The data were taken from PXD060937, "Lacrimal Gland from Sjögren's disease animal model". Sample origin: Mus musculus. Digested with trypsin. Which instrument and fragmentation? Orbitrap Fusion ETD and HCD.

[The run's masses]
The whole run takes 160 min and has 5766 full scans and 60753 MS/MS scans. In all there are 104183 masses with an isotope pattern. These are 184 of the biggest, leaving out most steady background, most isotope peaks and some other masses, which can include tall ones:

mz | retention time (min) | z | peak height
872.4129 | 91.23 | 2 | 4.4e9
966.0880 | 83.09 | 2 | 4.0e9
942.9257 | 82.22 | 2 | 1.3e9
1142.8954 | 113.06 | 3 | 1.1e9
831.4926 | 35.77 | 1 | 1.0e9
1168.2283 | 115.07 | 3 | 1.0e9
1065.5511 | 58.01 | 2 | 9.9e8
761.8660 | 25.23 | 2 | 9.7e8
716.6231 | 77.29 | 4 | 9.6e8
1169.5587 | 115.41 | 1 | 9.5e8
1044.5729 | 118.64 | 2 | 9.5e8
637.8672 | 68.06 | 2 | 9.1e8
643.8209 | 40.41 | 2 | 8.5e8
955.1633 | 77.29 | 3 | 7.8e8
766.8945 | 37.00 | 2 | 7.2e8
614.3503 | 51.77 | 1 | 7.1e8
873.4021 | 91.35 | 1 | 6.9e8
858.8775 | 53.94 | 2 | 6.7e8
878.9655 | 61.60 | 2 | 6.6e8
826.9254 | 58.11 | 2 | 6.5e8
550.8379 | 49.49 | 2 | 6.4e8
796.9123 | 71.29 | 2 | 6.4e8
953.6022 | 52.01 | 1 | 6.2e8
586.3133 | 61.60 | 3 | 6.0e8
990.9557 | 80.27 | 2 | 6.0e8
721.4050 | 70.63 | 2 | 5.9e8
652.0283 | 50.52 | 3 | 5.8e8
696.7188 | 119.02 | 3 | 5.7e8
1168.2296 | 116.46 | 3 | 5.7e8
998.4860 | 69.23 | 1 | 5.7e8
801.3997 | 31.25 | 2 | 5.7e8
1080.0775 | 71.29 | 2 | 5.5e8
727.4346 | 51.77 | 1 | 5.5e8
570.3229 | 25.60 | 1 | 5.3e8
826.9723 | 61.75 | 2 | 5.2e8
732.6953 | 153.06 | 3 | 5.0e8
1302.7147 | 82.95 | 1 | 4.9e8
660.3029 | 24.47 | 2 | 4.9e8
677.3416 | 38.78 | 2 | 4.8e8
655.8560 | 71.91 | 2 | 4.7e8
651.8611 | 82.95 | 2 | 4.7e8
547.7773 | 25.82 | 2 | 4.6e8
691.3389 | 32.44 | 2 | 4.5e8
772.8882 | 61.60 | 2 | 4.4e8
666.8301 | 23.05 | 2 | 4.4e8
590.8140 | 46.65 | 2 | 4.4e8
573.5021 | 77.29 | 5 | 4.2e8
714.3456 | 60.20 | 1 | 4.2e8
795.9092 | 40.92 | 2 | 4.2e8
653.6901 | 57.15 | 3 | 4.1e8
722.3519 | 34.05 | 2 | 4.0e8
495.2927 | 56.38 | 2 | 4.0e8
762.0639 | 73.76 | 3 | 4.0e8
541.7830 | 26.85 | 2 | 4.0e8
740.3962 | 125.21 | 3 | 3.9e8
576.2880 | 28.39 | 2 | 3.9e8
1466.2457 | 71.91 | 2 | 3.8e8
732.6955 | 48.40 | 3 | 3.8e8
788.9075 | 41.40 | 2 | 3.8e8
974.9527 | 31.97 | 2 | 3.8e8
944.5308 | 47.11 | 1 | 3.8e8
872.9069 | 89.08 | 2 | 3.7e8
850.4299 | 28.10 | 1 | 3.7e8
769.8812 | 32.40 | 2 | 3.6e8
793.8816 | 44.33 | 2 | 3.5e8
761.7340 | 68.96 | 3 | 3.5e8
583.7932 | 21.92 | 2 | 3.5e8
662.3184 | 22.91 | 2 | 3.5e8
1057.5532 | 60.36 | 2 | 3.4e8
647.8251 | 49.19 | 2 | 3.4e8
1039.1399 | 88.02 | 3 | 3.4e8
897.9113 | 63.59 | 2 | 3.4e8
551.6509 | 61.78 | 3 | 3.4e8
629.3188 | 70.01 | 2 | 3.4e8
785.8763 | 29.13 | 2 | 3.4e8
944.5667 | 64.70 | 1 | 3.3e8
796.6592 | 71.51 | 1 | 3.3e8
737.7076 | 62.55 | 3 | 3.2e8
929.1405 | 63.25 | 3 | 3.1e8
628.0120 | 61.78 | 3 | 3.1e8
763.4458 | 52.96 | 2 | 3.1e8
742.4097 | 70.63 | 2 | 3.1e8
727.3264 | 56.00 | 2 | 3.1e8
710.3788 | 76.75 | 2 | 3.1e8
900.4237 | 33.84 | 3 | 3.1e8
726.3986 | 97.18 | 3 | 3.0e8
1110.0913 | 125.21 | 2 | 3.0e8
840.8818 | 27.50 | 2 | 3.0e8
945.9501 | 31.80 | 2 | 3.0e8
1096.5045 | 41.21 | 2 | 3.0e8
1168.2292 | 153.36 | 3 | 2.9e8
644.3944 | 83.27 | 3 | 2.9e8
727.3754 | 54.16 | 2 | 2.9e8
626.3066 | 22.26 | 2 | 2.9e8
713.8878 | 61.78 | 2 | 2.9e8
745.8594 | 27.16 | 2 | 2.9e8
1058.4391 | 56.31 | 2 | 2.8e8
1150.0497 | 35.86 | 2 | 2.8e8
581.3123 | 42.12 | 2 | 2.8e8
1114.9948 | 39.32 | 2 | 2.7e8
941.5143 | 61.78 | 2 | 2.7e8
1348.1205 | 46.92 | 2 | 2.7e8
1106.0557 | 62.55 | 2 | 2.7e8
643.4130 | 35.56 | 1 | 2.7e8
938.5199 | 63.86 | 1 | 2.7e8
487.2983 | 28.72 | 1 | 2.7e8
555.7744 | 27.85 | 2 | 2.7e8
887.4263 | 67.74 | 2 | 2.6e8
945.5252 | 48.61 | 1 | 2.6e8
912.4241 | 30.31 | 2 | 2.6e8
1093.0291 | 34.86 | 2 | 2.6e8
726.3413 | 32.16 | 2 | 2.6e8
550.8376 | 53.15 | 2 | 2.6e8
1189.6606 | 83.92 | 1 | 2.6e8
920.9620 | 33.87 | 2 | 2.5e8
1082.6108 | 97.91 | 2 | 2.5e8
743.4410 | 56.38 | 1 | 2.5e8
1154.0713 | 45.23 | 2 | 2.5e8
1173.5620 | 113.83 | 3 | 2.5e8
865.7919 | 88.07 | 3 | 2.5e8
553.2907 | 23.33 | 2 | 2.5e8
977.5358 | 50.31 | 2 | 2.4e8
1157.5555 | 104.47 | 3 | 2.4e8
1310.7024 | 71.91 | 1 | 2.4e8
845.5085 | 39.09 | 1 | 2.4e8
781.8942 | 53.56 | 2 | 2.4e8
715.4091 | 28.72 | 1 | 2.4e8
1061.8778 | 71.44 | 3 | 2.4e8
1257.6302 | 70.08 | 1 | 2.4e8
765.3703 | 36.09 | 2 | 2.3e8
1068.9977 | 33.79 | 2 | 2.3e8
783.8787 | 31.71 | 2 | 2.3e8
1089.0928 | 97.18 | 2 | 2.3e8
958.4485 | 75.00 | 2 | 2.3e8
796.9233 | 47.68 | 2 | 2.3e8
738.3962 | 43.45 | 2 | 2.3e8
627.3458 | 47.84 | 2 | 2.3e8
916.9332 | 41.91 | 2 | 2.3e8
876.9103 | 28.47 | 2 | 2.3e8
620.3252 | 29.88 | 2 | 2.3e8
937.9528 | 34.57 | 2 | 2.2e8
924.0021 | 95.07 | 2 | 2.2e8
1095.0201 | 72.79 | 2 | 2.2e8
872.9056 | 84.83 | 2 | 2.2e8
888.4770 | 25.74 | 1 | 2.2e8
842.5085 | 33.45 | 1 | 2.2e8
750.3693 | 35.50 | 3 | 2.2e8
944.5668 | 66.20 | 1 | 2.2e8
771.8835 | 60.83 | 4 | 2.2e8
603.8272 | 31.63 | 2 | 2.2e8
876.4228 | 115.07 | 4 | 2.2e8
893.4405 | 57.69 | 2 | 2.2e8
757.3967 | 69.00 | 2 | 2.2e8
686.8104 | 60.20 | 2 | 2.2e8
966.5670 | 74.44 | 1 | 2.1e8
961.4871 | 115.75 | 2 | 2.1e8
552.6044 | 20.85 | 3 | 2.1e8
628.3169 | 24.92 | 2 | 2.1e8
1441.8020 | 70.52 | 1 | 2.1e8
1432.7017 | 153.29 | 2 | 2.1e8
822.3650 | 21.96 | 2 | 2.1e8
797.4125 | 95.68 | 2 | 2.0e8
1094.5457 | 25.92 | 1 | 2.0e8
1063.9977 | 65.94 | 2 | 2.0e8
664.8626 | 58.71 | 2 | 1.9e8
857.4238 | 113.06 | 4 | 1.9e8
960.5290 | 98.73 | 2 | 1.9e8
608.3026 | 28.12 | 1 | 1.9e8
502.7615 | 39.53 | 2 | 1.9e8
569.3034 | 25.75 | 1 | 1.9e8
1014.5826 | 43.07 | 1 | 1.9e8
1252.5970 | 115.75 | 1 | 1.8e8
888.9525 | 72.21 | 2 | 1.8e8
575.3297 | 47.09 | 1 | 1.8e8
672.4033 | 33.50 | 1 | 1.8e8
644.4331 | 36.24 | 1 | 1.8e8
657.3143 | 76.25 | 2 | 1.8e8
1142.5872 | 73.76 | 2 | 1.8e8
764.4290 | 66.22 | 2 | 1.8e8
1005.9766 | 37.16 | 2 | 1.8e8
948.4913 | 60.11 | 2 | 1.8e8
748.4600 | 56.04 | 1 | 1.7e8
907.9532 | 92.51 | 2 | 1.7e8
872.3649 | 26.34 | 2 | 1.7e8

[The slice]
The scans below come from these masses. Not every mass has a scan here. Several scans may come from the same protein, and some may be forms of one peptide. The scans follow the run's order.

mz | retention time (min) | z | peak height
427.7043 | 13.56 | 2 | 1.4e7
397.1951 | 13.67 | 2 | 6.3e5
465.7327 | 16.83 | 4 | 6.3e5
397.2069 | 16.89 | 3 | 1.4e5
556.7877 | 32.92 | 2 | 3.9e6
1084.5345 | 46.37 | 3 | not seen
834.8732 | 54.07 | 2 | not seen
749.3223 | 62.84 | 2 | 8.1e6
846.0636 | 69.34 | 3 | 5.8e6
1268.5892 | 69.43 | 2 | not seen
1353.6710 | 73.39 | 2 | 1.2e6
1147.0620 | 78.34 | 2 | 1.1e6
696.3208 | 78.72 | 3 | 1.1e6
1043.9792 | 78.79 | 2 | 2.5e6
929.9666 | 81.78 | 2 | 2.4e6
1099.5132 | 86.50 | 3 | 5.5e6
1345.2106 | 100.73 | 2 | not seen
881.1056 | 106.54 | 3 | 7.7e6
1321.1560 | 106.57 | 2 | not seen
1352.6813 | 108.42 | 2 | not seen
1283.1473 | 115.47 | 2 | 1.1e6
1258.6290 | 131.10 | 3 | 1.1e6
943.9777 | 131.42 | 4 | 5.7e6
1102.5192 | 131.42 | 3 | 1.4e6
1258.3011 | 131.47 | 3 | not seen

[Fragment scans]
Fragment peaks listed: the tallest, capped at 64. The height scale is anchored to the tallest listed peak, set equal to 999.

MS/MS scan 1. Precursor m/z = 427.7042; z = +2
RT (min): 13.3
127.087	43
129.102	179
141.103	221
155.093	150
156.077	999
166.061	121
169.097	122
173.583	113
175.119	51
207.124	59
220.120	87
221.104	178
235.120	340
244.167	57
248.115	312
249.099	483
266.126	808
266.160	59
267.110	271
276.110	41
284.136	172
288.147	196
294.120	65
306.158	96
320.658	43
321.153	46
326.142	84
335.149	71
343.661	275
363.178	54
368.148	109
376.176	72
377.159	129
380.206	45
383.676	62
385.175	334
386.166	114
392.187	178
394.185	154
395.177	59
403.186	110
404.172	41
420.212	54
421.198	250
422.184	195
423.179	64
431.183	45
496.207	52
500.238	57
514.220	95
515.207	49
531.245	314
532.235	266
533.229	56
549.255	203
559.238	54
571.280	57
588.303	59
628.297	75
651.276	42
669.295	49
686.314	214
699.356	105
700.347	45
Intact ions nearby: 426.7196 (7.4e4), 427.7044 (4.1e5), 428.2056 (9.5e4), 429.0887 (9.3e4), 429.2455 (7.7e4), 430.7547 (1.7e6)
Identified fragments:
b_2	235.120
y_1-H2O	129.102
a_2	207.124
y_2	244.167
Interpretation: HPNC[Methylthio]LPK, probability 0.65; or none of these, probability 0.35
Protein: Phosphatidylinositol 4-phosphate 3-kinase C2 domain-containing subunit alpha (Pik3c2a, Q61194), if the peptide is right

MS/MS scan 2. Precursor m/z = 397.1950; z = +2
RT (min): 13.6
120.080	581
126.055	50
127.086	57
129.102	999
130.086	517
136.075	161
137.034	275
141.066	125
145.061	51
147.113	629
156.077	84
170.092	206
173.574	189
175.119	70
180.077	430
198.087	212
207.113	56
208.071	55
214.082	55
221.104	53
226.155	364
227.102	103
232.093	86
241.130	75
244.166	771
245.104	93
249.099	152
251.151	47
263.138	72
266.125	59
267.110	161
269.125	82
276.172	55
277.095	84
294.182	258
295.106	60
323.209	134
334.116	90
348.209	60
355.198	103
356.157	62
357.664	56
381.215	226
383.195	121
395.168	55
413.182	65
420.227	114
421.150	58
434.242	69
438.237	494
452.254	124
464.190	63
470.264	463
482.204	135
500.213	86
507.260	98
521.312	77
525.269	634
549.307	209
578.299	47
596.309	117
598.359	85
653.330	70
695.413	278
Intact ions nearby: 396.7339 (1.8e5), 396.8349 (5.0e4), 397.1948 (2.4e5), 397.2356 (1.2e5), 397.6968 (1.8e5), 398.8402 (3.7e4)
Identified fragments: no ion series assigned
Interpretation: not identified

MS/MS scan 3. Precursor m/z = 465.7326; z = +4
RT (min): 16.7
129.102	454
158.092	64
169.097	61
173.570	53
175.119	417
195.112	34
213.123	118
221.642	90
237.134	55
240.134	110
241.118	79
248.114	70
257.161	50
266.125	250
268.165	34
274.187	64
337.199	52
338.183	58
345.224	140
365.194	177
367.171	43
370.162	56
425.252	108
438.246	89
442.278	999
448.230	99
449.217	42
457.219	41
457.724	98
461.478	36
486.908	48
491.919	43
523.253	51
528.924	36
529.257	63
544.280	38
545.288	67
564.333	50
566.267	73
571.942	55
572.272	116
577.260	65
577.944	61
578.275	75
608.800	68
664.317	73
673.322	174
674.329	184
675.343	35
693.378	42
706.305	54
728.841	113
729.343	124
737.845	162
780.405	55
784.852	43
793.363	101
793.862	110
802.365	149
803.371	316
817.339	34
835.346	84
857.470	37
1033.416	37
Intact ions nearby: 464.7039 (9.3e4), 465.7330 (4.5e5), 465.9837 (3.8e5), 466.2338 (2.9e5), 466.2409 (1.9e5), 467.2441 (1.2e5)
Identified fragments: no ion series assigned
Interpretation: no peptide assigned

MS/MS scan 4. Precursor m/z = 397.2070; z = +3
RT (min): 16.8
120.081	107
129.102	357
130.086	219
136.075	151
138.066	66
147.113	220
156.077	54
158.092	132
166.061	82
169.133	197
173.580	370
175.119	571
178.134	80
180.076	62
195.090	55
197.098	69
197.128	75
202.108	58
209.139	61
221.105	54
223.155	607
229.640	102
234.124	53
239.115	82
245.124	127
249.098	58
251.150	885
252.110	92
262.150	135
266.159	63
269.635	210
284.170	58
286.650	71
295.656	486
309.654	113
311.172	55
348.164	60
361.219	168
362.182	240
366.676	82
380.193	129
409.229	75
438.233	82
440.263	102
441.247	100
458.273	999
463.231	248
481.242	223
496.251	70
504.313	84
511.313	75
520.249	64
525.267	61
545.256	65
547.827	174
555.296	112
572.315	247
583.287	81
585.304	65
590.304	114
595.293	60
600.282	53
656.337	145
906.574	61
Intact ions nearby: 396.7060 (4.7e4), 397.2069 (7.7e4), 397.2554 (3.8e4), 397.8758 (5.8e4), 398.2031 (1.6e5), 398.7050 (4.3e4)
Identified fragments:
y_4	458.273
b_2	251.150
a_2	223.155
y_1	175.119
b_4-H2O	463.231
y_5	572.315
b_3-H2O	362.182
b_4	481.242
PV-CO internal	169.133
y_3	361.219
y_2	262.150
y_1-NH3	158.092
b_3	380.193
y_2-NH3	245.124
b_5++	309.654
y_5-NH3	555.296
y_4++	229.640
y_4-H2O	440.263
y_4-NH3	441.247
HN internal	252.110
b_6++	366.676
TH internal	239.115
PV internal	197.128
NPV internal	311.172
TH-H2O internal	221.105
Interpretation: HLETHNPVSR, probability 0.99
Protein: Laminin subunit alpha-5 (Lama5, Q61001)

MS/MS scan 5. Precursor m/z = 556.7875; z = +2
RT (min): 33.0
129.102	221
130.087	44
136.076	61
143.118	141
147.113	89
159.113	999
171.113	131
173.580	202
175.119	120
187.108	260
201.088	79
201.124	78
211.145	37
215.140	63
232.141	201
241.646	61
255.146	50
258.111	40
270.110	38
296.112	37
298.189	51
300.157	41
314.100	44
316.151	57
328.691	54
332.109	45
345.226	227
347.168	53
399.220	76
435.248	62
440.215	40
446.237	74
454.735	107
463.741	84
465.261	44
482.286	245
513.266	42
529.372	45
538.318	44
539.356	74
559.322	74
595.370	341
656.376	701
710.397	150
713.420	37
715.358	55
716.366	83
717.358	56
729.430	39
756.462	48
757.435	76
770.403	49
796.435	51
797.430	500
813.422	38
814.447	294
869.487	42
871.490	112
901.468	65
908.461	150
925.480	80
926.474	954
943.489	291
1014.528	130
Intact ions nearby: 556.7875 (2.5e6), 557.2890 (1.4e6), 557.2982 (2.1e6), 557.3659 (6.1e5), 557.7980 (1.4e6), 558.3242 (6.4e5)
Identified fragments:
a_2	159.113
y_8	926.474
y_7	797.430
y_5	595.370
b_2	187.108
y_4	482.286
y_3	345.226
y_8-H2O	908.461
y_6	710.397
GL-CO internal	143.118
GL internal	171.113
y_1	175.119
y_8-H2O++	454.735
y_8++	463.741
y_7++	399.220
b_3	316.151
y_5++	298.189
ESD internal	332.109
ESD-H2O internal	314.100
y_4-NH3	465.261
Interpretation: SVESDIHGLR, probability 0.99
Protein: Keratin, type I cytoskeletal 18 (Krt18, P05784) (or a close relative)

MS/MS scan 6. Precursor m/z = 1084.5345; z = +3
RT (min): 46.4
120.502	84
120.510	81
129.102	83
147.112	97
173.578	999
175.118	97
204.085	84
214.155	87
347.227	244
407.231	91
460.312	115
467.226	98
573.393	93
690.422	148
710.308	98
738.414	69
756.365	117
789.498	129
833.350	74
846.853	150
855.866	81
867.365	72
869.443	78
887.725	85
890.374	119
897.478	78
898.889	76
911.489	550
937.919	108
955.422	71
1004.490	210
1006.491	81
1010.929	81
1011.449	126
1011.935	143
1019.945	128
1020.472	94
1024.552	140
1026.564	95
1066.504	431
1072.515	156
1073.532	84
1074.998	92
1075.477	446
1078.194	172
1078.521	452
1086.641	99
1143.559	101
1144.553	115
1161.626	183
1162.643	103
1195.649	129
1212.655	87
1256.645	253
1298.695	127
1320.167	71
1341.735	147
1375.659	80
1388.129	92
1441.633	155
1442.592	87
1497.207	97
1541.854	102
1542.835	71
Identified fragments:
prec-NH3+++	1078.521
b_19-NH3++	1075.477
y_3	347.227
prec-H2O+++	1078.194
b_15-NH3++	846.853
y_12	1341.735
y_11-NH3	1195.649
b_18++	1019.945
b_18-NH3++	1011.449
b_16-NH3++	890.374
y_4	460.312
y_14	1541.854
b_6-H2O	710.308
b_4-H2O	467.226
y_1	147.112
y_5	573.393
a_2	214.155
y_1-H2O	129.102
b_18-H2O++	1010.929
b_16++	898.889
b_17++	955.422
Interpretation: QLQDQDKDKEDDGGHSLEQPGQQTLISLK with an M+1 precursor, probability 0.90
Protein: Lymphocyte-specific protein 1 (Lsp1, P19973)

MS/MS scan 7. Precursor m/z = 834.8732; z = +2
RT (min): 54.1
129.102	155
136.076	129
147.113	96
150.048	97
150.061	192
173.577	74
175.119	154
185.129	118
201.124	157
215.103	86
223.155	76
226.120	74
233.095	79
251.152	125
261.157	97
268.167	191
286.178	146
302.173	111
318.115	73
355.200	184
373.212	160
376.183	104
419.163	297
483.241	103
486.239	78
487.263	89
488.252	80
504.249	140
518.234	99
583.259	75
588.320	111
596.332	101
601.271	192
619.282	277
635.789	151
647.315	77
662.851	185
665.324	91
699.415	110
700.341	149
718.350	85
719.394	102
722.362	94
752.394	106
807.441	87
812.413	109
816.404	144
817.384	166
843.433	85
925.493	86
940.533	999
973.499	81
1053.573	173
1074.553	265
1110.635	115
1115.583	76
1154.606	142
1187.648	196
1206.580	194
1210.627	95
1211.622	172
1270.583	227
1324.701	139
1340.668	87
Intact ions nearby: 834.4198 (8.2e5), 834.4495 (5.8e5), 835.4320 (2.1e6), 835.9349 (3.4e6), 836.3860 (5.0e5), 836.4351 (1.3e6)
Identified fragments: no ion series assigned
Interpretation: no peptide assigned

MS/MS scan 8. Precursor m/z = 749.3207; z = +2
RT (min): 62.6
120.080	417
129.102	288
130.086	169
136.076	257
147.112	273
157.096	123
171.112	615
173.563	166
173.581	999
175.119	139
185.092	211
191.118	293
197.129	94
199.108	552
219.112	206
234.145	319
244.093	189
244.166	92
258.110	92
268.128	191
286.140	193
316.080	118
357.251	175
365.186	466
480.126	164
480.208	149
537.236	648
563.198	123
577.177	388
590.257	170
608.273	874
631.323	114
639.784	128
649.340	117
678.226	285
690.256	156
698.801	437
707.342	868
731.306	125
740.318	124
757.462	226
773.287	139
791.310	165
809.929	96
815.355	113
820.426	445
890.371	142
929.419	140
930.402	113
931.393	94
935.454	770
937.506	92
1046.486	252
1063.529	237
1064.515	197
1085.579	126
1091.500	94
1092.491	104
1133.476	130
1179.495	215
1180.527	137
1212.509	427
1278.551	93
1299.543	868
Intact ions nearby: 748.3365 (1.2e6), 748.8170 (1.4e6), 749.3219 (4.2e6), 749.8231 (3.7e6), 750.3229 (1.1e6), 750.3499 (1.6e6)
Identified fragments:
y_6	608.273
y_7	707.342
y_12	1299.543
y_9	935.454
y_5	537.236
a_2	171.112
b_2	199.108
y_3	365.186
y_8	820.426
y_13++	698.801
y_11	1212.509
PSC[Methylthio]QD internal	577.177
y_2	234.145
y_1-H2O	129.102
b_6	678.226
y_1	147.112
y_10-NH3	1046.486
PS internal	185.092
b_3	286.140
b_3-H2O	268.128
QD internal	244.093
y_6-H2O	590.257
y_1-NH3	130.086
b_7	791.310
SC[Methylthio]QD internal	480.126
y_4	480.208
b_8	890.371
b_11	1133.476
prec-H2O++	740.318
b_5	563.198
PS-CO internal	157.096
Interpretation: TPSC[Methylthio]QDIVAGDMSK, probability 0.99
Protein: Lymphocyte-specific protein 1 (Lsp1, P19973)

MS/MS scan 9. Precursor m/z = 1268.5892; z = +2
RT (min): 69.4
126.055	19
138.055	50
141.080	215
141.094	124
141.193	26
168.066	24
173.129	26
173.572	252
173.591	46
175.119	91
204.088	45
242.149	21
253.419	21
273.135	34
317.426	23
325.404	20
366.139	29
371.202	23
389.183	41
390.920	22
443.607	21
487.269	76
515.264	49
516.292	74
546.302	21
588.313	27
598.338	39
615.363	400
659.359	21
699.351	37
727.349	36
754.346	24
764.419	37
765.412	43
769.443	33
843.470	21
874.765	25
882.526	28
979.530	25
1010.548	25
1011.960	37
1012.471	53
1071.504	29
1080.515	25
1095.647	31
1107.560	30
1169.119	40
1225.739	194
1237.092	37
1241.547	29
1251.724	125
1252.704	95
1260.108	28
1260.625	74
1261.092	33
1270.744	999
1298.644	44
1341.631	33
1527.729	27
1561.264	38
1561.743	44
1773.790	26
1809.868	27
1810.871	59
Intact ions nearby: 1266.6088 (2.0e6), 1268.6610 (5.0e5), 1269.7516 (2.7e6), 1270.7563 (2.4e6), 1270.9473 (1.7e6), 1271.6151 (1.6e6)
Identified fragments:
y_1	175.119
a_4	487.269
y_4	516.292
b_4	515.264
a_6	699.351
y_6	764.419
b_6	727.349
y_11	1341.631
y_9	1107.560
y_19-NH3++	1071.504
prec-NH3++	1260.108
y_16	1809.868
Interpretation: ITYHPDGPEGQAYEVDFTPPFR, probability 0.90
Protein: Lysine--tRNA ligase (Kars1, Q99MN1)

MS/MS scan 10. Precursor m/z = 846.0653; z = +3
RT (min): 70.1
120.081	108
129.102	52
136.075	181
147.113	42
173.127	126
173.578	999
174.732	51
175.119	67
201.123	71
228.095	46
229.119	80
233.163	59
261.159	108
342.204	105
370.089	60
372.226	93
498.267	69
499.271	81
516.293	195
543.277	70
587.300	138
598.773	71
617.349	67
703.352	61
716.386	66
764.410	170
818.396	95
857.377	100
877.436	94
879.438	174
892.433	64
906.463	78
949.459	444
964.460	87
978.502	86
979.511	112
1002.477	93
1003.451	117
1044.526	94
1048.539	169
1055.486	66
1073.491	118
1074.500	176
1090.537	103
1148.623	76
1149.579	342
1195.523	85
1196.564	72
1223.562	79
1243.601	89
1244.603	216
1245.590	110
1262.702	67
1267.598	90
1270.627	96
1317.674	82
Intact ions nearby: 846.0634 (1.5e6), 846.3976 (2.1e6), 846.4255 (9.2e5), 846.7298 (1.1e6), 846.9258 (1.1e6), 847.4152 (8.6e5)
Same neutral mass as scan 9, in a different charge state. Shared peaks include scan 9's y_1, y_4 and y_6.
Identified fragments:
y_4	516.293
imm Y	136.075
y_7	879.438
y_6	764.410
imm F	120.081
y_9-NH3	1090.537
y_10	1270.627
y_18-H2O++	1002.477
y_8	978.502
b_11	1195.523
y_4-NH3	499.271
y_1	175.119
y_5	617.349
Interpretation: ITYHPDGPEGQAYEVDFTPPFR, probability 0.90
Protein: Lysine--tRNA ligase (Kars1, Q99MN1)

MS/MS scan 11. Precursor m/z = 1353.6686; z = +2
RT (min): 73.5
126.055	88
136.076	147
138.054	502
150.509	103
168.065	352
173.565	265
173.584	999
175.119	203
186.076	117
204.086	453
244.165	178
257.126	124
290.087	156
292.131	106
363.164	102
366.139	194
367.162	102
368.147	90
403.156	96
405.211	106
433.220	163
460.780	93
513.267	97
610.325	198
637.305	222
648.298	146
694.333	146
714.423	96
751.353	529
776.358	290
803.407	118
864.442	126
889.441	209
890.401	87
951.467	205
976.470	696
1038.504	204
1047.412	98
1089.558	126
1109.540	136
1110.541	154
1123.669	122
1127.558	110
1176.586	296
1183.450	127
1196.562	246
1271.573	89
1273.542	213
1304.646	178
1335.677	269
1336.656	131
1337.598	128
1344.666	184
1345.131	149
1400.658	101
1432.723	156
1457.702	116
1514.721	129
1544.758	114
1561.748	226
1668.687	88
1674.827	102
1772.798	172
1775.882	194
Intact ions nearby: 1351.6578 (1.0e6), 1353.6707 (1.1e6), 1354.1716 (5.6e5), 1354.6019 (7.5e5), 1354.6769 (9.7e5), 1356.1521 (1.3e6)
Identified fragments:
y_8	976.470
y_10	1176.586
y_6	776.358
y_13	1561.748
y_7	889.441
y_1	175.119
y_15	1775.882
prec-H2O++	1344.666
y_11	1304.646
y_12	1432.723
imm Y	136.076
y_5	648.298
y_9	1089.558
b_7	803.407
y_3	405.211
b_2	292.131
b_3	363.164
y_14	1674.827
Interpretation: YQAAQQLQTLEQQSISLQQDTER, probability 0.99
Protein: Laminin subunit alpha-5 (Lama5, Q61001)

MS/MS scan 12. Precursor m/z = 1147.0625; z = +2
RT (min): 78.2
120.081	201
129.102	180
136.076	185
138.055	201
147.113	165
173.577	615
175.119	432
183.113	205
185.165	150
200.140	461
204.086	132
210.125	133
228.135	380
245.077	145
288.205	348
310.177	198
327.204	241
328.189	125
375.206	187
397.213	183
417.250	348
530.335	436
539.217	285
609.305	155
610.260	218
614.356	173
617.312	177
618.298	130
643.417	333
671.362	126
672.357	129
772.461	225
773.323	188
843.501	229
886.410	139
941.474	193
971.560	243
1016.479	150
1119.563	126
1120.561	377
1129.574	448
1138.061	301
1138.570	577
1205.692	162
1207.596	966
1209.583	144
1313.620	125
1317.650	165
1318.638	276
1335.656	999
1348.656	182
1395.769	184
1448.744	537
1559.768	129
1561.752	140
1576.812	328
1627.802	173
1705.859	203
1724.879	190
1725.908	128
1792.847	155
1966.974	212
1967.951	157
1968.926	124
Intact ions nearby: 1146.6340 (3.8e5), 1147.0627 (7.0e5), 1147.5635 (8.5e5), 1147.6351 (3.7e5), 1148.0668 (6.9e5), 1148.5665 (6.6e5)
Identified fragments:
y_11	1335.656
y_10	1207.596
prec-NH3++	1138.570
y_12	1448.744
a_2	200.140
y_4	530.335
y_1	175.119
b_2	228.135
y_9	1120.561
y_2	288.205
y_3	417.250
y_5	643.417
y_13	1576.812
prec-H2O++	1138.061
y_11-NH3	1318.638
y_8	971.560
b_3	327.204
y_7	843.501
y_6	772.461
y_17	1966.974
y_14	1705.859
b_3-NH3	310.177
b_9-NH3	941.474
b_4-NH3	397.213
y_11-H2O	1317.650
y_15	1792.847
b_2-H2O	210.125
y_13-NH3	1559.768
Interpretation: QVVSSSEQLQSC[Methylthio]QAEIIELR, probability 0.99
Protein: Keratin, type I cuticular Ha1 (Krt31, Q61765) (or a close relative), a common contaminant

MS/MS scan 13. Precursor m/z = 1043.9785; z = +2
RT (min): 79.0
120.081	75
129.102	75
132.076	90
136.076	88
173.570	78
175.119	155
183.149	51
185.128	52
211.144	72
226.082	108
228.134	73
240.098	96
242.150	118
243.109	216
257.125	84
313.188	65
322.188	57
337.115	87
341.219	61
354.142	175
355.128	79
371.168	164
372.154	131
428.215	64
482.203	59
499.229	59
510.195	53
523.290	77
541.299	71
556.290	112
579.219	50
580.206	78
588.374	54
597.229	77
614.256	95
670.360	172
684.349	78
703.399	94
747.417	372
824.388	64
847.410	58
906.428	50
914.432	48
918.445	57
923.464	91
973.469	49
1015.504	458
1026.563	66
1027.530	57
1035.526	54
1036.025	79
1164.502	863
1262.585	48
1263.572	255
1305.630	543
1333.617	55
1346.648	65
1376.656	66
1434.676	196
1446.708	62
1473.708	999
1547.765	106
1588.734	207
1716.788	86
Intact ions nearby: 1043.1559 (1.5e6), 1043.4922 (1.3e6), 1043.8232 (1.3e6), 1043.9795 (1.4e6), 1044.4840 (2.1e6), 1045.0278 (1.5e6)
Identified fragments:
y_12	1473.708
y_9	1164.502
y_8	1015.504
y_10	1263.572
b_2	243.109
y_13	1588.734
b_3-NH3	354.142
b_3	371.168
y_1	175.119
QQD internal	372.154
y_4	556.290
b_2-NH3	226.082
b_5	614.256
b_8	923.464
imm Y	136.076
y_14	1716.788
QQ internal	257.125
y_5	684.349
b_5-NH3	597.229
imm F	120.081
PL internal	211.144
y_11	1376.656
b_7	824.388
b_4-NH3	482.203
b_4	499.229
y_6	847.410
y_7	918.445
y_2	322.188
PL-CO internal	183.149
b_8-NH3	906.428
Interpretation: NQQQDPLVC[Methylthio]PAYQAYFR, probability 0.99
Protein: Keratin, type I cuticular Ha1 (Krt31, Q61765) (or a close relative), a common contaminant

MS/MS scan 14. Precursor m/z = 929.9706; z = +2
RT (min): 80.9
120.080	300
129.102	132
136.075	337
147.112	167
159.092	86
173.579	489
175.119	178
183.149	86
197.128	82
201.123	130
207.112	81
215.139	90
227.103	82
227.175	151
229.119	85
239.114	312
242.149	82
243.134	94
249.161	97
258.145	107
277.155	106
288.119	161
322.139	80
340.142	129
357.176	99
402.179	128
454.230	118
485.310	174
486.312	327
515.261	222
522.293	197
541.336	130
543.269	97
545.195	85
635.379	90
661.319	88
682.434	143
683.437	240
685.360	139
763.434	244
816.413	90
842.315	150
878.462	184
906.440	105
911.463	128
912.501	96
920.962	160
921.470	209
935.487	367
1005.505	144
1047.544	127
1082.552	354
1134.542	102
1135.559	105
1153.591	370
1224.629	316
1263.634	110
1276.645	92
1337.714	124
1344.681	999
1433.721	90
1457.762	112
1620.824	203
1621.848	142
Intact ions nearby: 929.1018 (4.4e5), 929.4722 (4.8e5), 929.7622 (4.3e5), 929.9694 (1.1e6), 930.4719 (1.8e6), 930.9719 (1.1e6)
Identified fragments:
y_12	1344.681
imm Y	136.075
b_2	239.114
b_4	515.261
prec-H2O++ isotope	921.470
y_14	1620.824
y_1	175.119
prec-H2O++	920.962
y_9	1005.505
b_3	402.179
y_13	1457.762
y_8	906.440
y_10	1134.542
Interpretation: HTYLPLEVC[Methylthio]NIVAGQR, probability 0.90
Protein: Protein argonaute-2 (Ago2, Q8CJG0) (or a close relative)

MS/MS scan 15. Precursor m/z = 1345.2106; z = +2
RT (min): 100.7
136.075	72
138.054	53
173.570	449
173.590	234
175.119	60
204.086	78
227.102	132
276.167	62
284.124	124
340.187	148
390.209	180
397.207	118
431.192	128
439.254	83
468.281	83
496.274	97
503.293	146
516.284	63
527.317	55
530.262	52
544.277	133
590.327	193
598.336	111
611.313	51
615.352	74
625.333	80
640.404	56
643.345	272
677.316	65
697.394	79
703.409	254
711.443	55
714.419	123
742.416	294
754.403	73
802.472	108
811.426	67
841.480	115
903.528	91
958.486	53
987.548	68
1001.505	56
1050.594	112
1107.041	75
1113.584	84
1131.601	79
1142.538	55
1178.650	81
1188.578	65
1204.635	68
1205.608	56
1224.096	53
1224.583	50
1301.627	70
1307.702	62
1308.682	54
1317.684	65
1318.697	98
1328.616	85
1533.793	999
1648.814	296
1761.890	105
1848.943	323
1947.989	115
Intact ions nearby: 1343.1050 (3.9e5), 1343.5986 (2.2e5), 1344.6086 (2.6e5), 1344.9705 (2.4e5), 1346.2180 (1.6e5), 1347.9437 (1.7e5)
Identified fragments:
y_14	1533.793
y_17	1848.943
y_15	1648.814
b_7	742.416
y_7	703.409
y_6	590.327
y_4	390.209
PEL internal	340.187
y_5	503.293
PE internal	227.102
FGPE internal	431.192
GPE internal	284.124
a_7	714.419
GPEL internal	397.207
b_8	841.480
y_18	1947.989
y_10	1050.594
y_8	802.472
y_16	1761.890
y_9	903.528
PELV internal	439.254
y_11	1178.650
y_12	1307.702
y_1	175.119
b_6-H2O	611.313
Interpretation: VVFGPELVSLDPEEQFTVLSLSAGR, probability 0.99
Protein: Major vault protein (Mvp, Q9EQK5)

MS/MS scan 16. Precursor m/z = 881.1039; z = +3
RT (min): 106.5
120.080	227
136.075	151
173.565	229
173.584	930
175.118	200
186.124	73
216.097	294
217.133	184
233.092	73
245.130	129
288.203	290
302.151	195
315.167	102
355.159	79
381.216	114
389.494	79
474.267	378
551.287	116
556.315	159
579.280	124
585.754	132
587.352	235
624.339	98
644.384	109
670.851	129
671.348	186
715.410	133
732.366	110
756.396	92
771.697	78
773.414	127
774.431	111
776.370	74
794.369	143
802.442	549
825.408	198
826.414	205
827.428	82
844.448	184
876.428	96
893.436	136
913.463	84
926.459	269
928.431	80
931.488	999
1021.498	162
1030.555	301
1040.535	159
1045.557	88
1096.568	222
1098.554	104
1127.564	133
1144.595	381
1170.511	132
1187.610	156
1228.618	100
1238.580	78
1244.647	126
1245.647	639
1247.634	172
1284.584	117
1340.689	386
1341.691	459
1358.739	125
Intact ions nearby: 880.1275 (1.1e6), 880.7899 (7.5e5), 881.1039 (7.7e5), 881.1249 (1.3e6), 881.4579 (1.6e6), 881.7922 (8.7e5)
Identified fragments:
y_8	931.488
y_11	1245.647
y_7	802.442
y_12-NH3	1341.691
y_10	1144.595
y_4	474.267
y_9	1030.555
SQ internal	216.097
y_2	288.203
y_5	587.352
y_1	175.118
y_12-NH3++	671.348
b_9	1021.498
imm Y	136.075
b_7	794.369
b_8	893.436
y_10-NH3	1127.564
y_6	715.410
y_12	1358.739
b_5	579.280
a_5	551.287
SQV internal	315.167
y_11-NH3	1228.618
b_2-H2O	233.092
Interpretation: YSSQLSQVQC[Methylthio]LITNVESQLGEIR, probability 0.99
Protein: Keratin, type I cuticular Ha1 (Krt31, Q61765) (or a close relative), a common contaminant
Probable second peptide in the scan: QFLLAAEAIDDIPFGITSNSGVFSK/3 at m/z 880.79, with y_3 381.216, y_6 624.339, b_7 773.414, y_8 825.408, y_9 926.459, y_11 1096.568, y_13 1340.689

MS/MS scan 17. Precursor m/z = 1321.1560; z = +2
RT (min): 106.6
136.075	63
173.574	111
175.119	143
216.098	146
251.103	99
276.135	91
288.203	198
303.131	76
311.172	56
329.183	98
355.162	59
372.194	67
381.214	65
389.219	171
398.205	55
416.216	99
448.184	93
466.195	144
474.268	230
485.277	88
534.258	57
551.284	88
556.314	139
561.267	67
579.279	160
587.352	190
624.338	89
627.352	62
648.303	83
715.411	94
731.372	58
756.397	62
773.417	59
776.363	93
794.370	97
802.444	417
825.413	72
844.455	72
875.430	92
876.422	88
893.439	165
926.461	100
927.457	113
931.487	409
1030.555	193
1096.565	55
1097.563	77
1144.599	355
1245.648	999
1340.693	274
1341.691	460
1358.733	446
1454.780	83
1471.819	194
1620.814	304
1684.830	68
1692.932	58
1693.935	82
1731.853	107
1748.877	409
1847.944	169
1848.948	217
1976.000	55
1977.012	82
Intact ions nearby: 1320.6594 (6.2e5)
Same neutral mass as scan 16, at another charge and at about the same time. Shared peaks include that scan's y_5, y_6, y_7, y_8, y_9, y_10, y_11 and y_12.
Identified fragments:
y_11	1245.648
y_12	1358.733
y_7	802.444
y_15	1748.877
y_8	931.487
y_10	1144.599
y_14	1620.814
y_4	474.268
y_16 isotope	1848.948
y_2	288.203
y_13	1471.819
y_9	1030.555
y_5	587.352
y_16	1847.944
b_8	893.439
b_5	579.279
SQ internal	216.098
b_4	466.195
y_1	175.119
y_15-NH3	1731.853
SSQL internal	416.216
b_2	251.103
SQL internal	329.183
b_7	794.370
y_6	715.411
b_4-H2O	448.184
b_7-H2O	776.363
b_8-H2O	875.430
a_5	551.284
b_6-H2O	648.303
y_13-NH3	1454.780
y_17 isotope	1977.012
SSQ internal	303.131
b_5-H2O	561.267
imm Y	136.075
SQL-H2O internal	311.172
y_17	1976.000
Interpretation: YSSQLSQVQC[Methylthio]LITNVESQLGEIR, probability 0.99
Protein: Keratin, type I cuticular Ha1 (Krt31, Q61765) (or a close relative), a common contaminant
Probable second peptide in the scan: QFLLAAEAIDDIPFGITSNSGVFSK/2 at m/z 1320.68, with b_2 276.135, y_3 381.214, b_3 389.219, y_6 624.338, b_7 773.417, y_8 825.413, b_8 844.455, y_9 926.461, y_11 1096.565, y_13 1340.693

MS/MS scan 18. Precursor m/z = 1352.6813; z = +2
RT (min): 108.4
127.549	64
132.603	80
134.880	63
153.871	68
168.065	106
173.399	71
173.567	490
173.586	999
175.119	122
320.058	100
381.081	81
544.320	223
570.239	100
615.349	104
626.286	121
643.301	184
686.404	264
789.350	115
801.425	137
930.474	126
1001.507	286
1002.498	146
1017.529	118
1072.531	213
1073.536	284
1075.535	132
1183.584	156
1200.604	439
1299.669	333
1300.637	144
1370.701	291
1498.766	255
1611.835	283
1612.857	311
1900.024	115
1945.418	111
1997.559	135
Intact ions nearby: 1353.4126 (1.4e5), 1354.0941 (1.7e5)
Identified fragments:
y_12	1200.604
y_13	1299.669
y_14	1370.701
y_10	1001.507
y_11 isotope	1073.536
y_16	1611.835
y_7	686.404
y_15	1498.766
y_5	544.320
y_11	1072.531
b_7	643.301
y_12-NH3	1183.584
y_8	801.425
y_9	930.474
y_1	175.119
b_7-NH3	626.286
b_8-NH3	789.350
y_6	615.349
Interpretation: AVEASNAYSSILQAVQAAEDAAGQALR, probability 0.99
Protein: Laminin subunit alpha-5 (Lama5, Q61001)

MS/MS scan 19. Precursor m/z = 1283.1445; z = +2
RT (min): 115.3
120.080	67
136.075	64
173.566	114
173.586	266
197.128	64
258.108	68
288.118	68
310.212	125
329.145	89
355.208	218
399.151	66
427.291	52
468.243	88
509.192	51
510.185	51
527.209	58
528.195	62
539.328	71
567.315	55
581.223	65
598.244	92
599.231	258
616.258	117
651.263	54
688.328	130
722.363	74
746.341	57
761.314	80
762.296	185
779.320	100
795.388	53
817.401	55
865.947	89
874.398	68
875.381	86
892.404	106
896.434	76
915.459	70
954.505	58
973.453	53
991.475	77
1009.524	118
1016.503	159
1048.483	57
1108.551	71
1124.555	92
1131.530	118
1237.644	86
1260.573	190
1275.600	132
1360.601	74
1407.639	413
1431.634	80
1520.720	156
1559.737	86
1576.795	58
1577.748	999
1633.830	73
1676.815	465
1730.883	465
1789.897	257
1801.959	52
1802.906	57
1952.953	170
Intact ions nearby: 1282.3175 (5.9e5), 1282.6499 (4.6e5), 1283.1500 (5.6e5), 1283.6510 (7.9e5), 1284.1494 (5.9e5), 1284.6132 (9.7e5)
Identified fragments:
y_16	1730.883
b_3-H2O	310.212
y_9	1009.524
y_10	1124.555
y_16++	865.947
y_11	1237.644
y_8	896.434
y_15	1633.830
imm F	120.080
b_2-H2O	197.128
y_14	1576.795
b_8-H2O	817.401
y_7	795.388
b_4	427.291
Interpretation: LTLVC[Methylthio]STAPGPLELDLTGDLESFK, probability 0.90
Protein: Rho GDP-dissociation inhibitor 1 (Arhgdia, Q99PT1)

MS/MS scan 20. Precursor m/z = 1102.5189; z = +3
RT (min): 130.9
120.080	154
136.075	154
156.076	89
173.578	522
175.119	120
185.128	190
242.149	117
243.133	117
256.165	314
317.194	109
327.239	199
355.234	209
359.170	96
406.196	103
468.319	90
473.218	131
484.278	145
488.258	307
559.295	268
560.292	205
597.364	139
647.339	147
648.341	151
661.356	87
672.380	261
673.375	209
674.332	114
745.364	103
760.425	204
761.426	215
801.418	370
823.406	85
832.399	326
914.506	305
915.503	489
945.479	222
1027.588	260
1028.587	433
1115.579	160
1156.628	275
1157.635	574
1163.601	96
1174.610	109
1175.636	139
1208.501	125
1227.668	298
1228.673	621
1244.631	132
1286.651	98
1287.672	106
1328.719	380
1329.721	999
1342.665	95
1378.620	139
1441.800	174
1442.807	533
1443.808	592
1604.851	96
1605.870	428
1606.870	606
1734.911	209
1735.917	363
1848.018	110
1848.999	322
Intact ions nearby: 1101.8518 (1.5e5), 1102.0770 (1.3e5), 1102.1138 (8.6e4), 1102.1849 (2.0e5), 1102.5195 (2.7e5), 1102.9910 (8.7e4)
Identified fragments: no ion series assigned
Interpretation: unassigned

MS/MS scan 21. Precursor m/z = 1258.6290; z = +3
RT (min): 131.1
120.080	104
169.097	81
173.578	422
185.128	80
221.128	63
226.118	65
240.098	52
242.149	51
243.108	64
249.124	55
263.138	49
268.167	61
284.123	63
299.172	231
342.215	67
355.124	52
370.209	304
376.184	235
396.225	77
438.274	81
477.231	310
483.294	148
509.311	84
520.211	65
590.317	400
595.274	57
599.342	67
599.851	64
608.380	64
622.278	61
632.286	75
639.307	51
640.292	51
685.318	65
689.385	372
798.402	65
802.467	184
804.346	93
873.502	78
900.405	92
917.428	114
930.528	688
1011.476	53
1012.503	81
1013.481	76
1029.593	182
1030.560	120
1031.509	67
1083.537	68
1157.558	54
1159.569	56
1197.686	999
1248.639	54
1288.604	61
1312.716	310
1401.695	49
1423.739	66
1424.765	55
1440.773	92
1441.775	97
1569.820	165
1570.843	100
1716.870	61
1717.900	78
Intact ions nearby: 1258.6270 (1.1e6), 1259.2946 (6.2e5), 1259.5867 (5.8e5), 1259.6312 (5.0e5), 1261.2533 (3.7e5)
Identified fragments:
y_13	1197.686
y_10	930.528
y_6	590.317
y_7	689.385
y_14	1312.716
y_5	477.231
b_4	370.209
y_4	376.184
b_3	299.172
y_8	802.467
y_11	1029.593
y_16	1569.820
b_5	483.294
b_9	917.428
imm F	120.080
y_15 isotope	1441.775
b_8	804.346
b_9-NH3	900.405
y_15	1440.773
PAVGAI internal	509.311
PA internal	169.097
b_10-H2O	1012.503
b_2	185.128
y_9	873.502
PAVGA internal	396.225
b_10-NH3	1013.481
b_6	632.286
a_4	342.215
y_13++	599.342
y_15-NH3	1423.739
NQ internal	243.108
TF-CO internal	221.128
DPA internal	284.123
b_12	1288.604
PAV internal	268.167
y_17	1716.870
b_11	1159.569
TF internal	249.124
GAI internal	242.149
b_13	1401.695
Interpretation: ALNALC[Methylthio]N[Deamidated]GLIEELNQALETFEQDPAVGAIVLTGGDK, probability 0.95
Protein: Enoyl-CoA hydratase, mitochondrial (Echs1, Q8BH95)

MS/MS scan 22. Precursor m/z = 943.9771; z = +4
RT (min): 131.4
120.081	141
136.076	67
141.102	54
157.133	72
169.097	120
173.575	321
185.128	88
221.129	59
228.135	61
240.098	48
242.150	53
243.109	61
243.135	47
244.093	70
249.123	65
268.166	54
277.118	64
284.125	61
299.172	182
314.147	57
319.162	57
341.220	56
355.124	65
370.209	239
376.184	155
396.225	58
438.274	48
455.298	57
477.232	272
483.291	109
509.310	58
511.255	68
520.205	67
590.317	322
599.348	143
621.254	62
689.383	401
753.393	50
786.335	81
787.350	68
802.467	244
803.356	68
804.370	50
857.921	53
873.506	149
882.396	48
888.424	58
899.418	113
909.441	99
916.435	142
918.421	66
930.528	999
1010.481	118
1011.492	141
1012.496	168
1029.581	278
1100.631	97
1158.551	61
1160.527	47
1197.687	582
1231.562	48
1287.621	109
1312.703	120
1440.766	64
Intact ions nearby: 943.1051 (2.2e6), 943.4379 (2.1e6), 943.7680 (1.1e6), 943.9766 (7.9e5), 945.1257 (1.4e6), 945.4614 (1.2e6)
Relative to scan 21, this peptide measures about 0.99 Da lighter. Shared peaks include scan 21's y_7, y_8, y_9, y_10, y_13, y_13++, y_14 and y_15. Shifted by that mass: scan 21's b_8 to 803.356, b_9 to 916.435, b_12 to 1287.621.
Identified fragments:
y_10	930.528
y_13	1197.687
y_7	689.383
y_6	590.317
y_5	477.232
y_8	802.467
b_4	370.209
b_3	299.172
b_10-NH3	1012.496
y_4	376.184
y_9	873.506
y_13++	599.348
b_9	916.435
imm F	120.081
PA internal	169.097
y_14	1312.703
b_9-NH3	899.418
b_5	483.291
b_12	1287.621
y_12	1100.631
b_2	185.128
b_8-NH3	786.335
a_2	157.133
QD internal	244.093
b_8	803.356
FEQD internal	520.205
TF internal	249.123
FE internal	277.118
y_15	1440.766
NQ internal	243.109
LN internal	228.135
DPA internal	284.125
TF-CO internal	221.129
PAVGA internal	396.225
PAVGAI internal	509.310
y_3	319.162
a_5	455.298
NQA internal	314.147
VGAI internal	341.220
PAV internal	268.166
PA-CO internal	141.102
GAI internal	242.150
IE internal	243.135
Interpretation: ALNALC[Methylthio]NGLIEELNQALETFEQDPAVGAIVLTGGDK, probability 0.99
Protein: Enoyl-CoA hydratase, mitochondrial (Echs1, Q8BH95)

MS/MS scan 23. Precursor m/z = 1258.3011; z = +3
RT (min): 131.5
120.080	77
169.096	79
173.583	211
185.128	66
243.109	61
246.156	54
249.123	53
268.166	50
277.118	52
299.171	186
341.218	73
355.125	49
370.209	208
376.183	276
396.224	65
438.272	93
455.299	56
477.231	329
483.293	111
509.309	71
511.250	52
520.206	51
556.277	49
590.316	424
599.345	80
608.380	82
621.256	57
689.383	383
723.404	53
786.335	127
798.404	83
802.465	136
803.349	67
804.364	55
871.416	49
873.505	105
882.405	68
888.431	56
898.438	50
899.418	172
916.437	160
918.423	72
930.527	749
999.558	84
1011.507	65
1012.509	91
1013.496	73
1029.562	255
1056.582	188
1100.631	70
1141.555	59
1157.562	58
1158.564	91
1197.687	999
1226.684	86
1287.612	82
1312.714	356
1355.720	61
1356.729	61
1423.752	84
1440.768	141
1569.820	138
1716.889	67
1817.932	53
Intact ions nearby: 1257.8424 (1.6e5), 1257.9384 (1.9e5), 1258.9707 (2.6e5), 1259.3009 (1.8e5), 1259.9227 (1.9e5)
Same neutral mass as scan 22, at another charge and at about the same time. The peaks in common include scan 22's y_8, y_9, y_10, y_12, y_13, y_13++, y_14 and y_15.
Identified fragments:
y_13	1197.687
y_10	930.527
y_6	590.316
y_7	689.383
y_14	1312.714
y_5	477.231
y_4	376.183
b_4	370.209
b_3	299.171
b_9-NH3	899.418
b_9	916.437
y_15	1440.768
y_16	1569.820
y_8	802.465
b_8-NH3	786.335
b_5	483.293
y_9	873.505
b_11	1158.564
y_15-NH3	1423.752
b_12	1287.612
y_13++	599.345
PA internal	169.096
imm F	120.080
VGAI internal	341.218
PAVGAI internal	509.309
y_12	1100.631
b_8	803.349
y_17	1716.889
b_2	185.128
PAVGA internal	396.224
b_10-H2O	1011.507
NQ internal	243.109
a_5	455.299
TF internal	249.123
y_18	1817.932
FE internal	277.118
FEQD internal	520.206
PAV internal	268.166
b_9-H2O	898.438
Interpretation: ALNALC[Methylthio]NGLIEELNQALETFEQDPAVGAIVLTGGDK, probability 0.99
Protein: Enoyl-CoA hydratase, mitochondrial (Echs1, Q8BH95)

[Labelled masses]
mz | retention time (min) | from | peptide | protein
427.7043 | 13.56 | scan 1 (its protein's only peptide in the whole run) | HPNC[Methylthio]LPK (uncertain) | Pik3c2a, if the peptide is right (rests on one peptide)
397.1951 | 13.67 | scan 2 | unlabelled | -
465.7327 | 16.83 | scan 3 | unlabelled | -
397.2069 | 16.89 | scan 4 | HLETHNPVSR | Lama5
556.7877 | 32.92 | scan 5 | SVESDIHGLR | Krt18 (or a close relative)
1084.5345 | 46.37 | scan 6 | QLQDQDKDKEDDGGHSLEQPGQQTLISLK with an M+1 precursor | Lsp1
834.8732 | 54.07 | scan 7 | unlabelled | -
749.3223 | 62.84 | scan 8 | TPSC[Methylthio]QDIVAGDMSK | Lsp1
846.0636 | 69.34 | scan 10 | ITYHPDGPEGQAYEVDFTPPFR | Kars1
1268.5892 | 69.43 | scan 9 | ITYHPDGPEGQAYEVDFTPPFR | Kars1
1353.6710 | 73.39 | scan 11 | YQAAQQLQTLEQQSISLQQDTER | Lama5
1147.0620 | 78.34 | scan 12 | QVVSSSEQLQSC[Methylthio]QAEIIELR | Krt31 (or a close relative), a contaminant
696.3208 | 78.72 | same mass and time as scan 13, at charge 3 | NQQQDPLVC[Methylthio]PAYQAYFR | Krt31 (or a close relative), a contaminant
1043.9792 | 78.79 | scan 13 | NQQQDPLVC[Methylthio]PAYQAYFR | Krt31 (or a close relative), a contaminant
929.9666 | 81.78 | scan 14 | HTYLPLEVC[Methylthio]NIVAGQR | Ago2 (or a close relative)
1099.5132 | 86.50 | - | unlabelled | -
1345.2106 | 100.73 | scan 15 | VVFGPELVSLDPEEQFTVLSLSAGR | Mvp
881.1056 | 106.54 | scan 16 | YSSQLSQVQC[Methylthio]LITNVESQLGEIR | Krt31 (or a close relative), a contaminant
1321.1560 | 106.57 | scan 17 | YSSQLSQVQC[Methylthio]LITNVESQLGEIR | Krt31 (or a close relative), a contaminant
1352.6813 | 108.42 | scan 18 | AVEASNAYSSILQAVQAAEDAAGQALR | Lama5
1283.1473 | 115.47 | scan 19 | LTLVC[Methylthio]STAPGPLELDLTGDLESFK | Arhgdia
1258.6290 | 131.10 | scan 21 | ALNALC[Methylthio]N[Deamidated]GLIEELNQALETFEQDPAVGAIVLTGGDK | Echs1
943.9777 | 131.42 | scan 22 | ALNALC[Methylthio]NGLIEELNQALETFEQDPAVGAIVLTGGDK | Echs1
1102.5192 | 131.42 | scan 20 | unlabelled | -
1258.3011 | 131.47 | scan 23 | ALNALC[Methylthio]NGLIEELNQALETFEQDPAVGAIVLTGGDK | Echs1

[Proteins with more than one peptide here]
- Scans 4, 11 and 18: 3 peptides of Laminin subunit alpha-5 (Lama5, Q61001). These scans cover residues 1772-1781, 2229-2251 and 2520-2546 of its 3718 residues.
- Scans 6 and 8: 2 peptides of Lymphocyte-specific protein 1 (Lsp1, P19973). These scans cover residues 48-76 and 271-284 of its 330 residues.
- Scans 12, 13, 16 and 17: 3 peptides of Keratin, type I cuticular Ha1 (Krt31, Q61765), a common contaminant. These scans cover residues 92-108, 257-276 and 307-329 of its 416 residues. Each could also come from a close relative.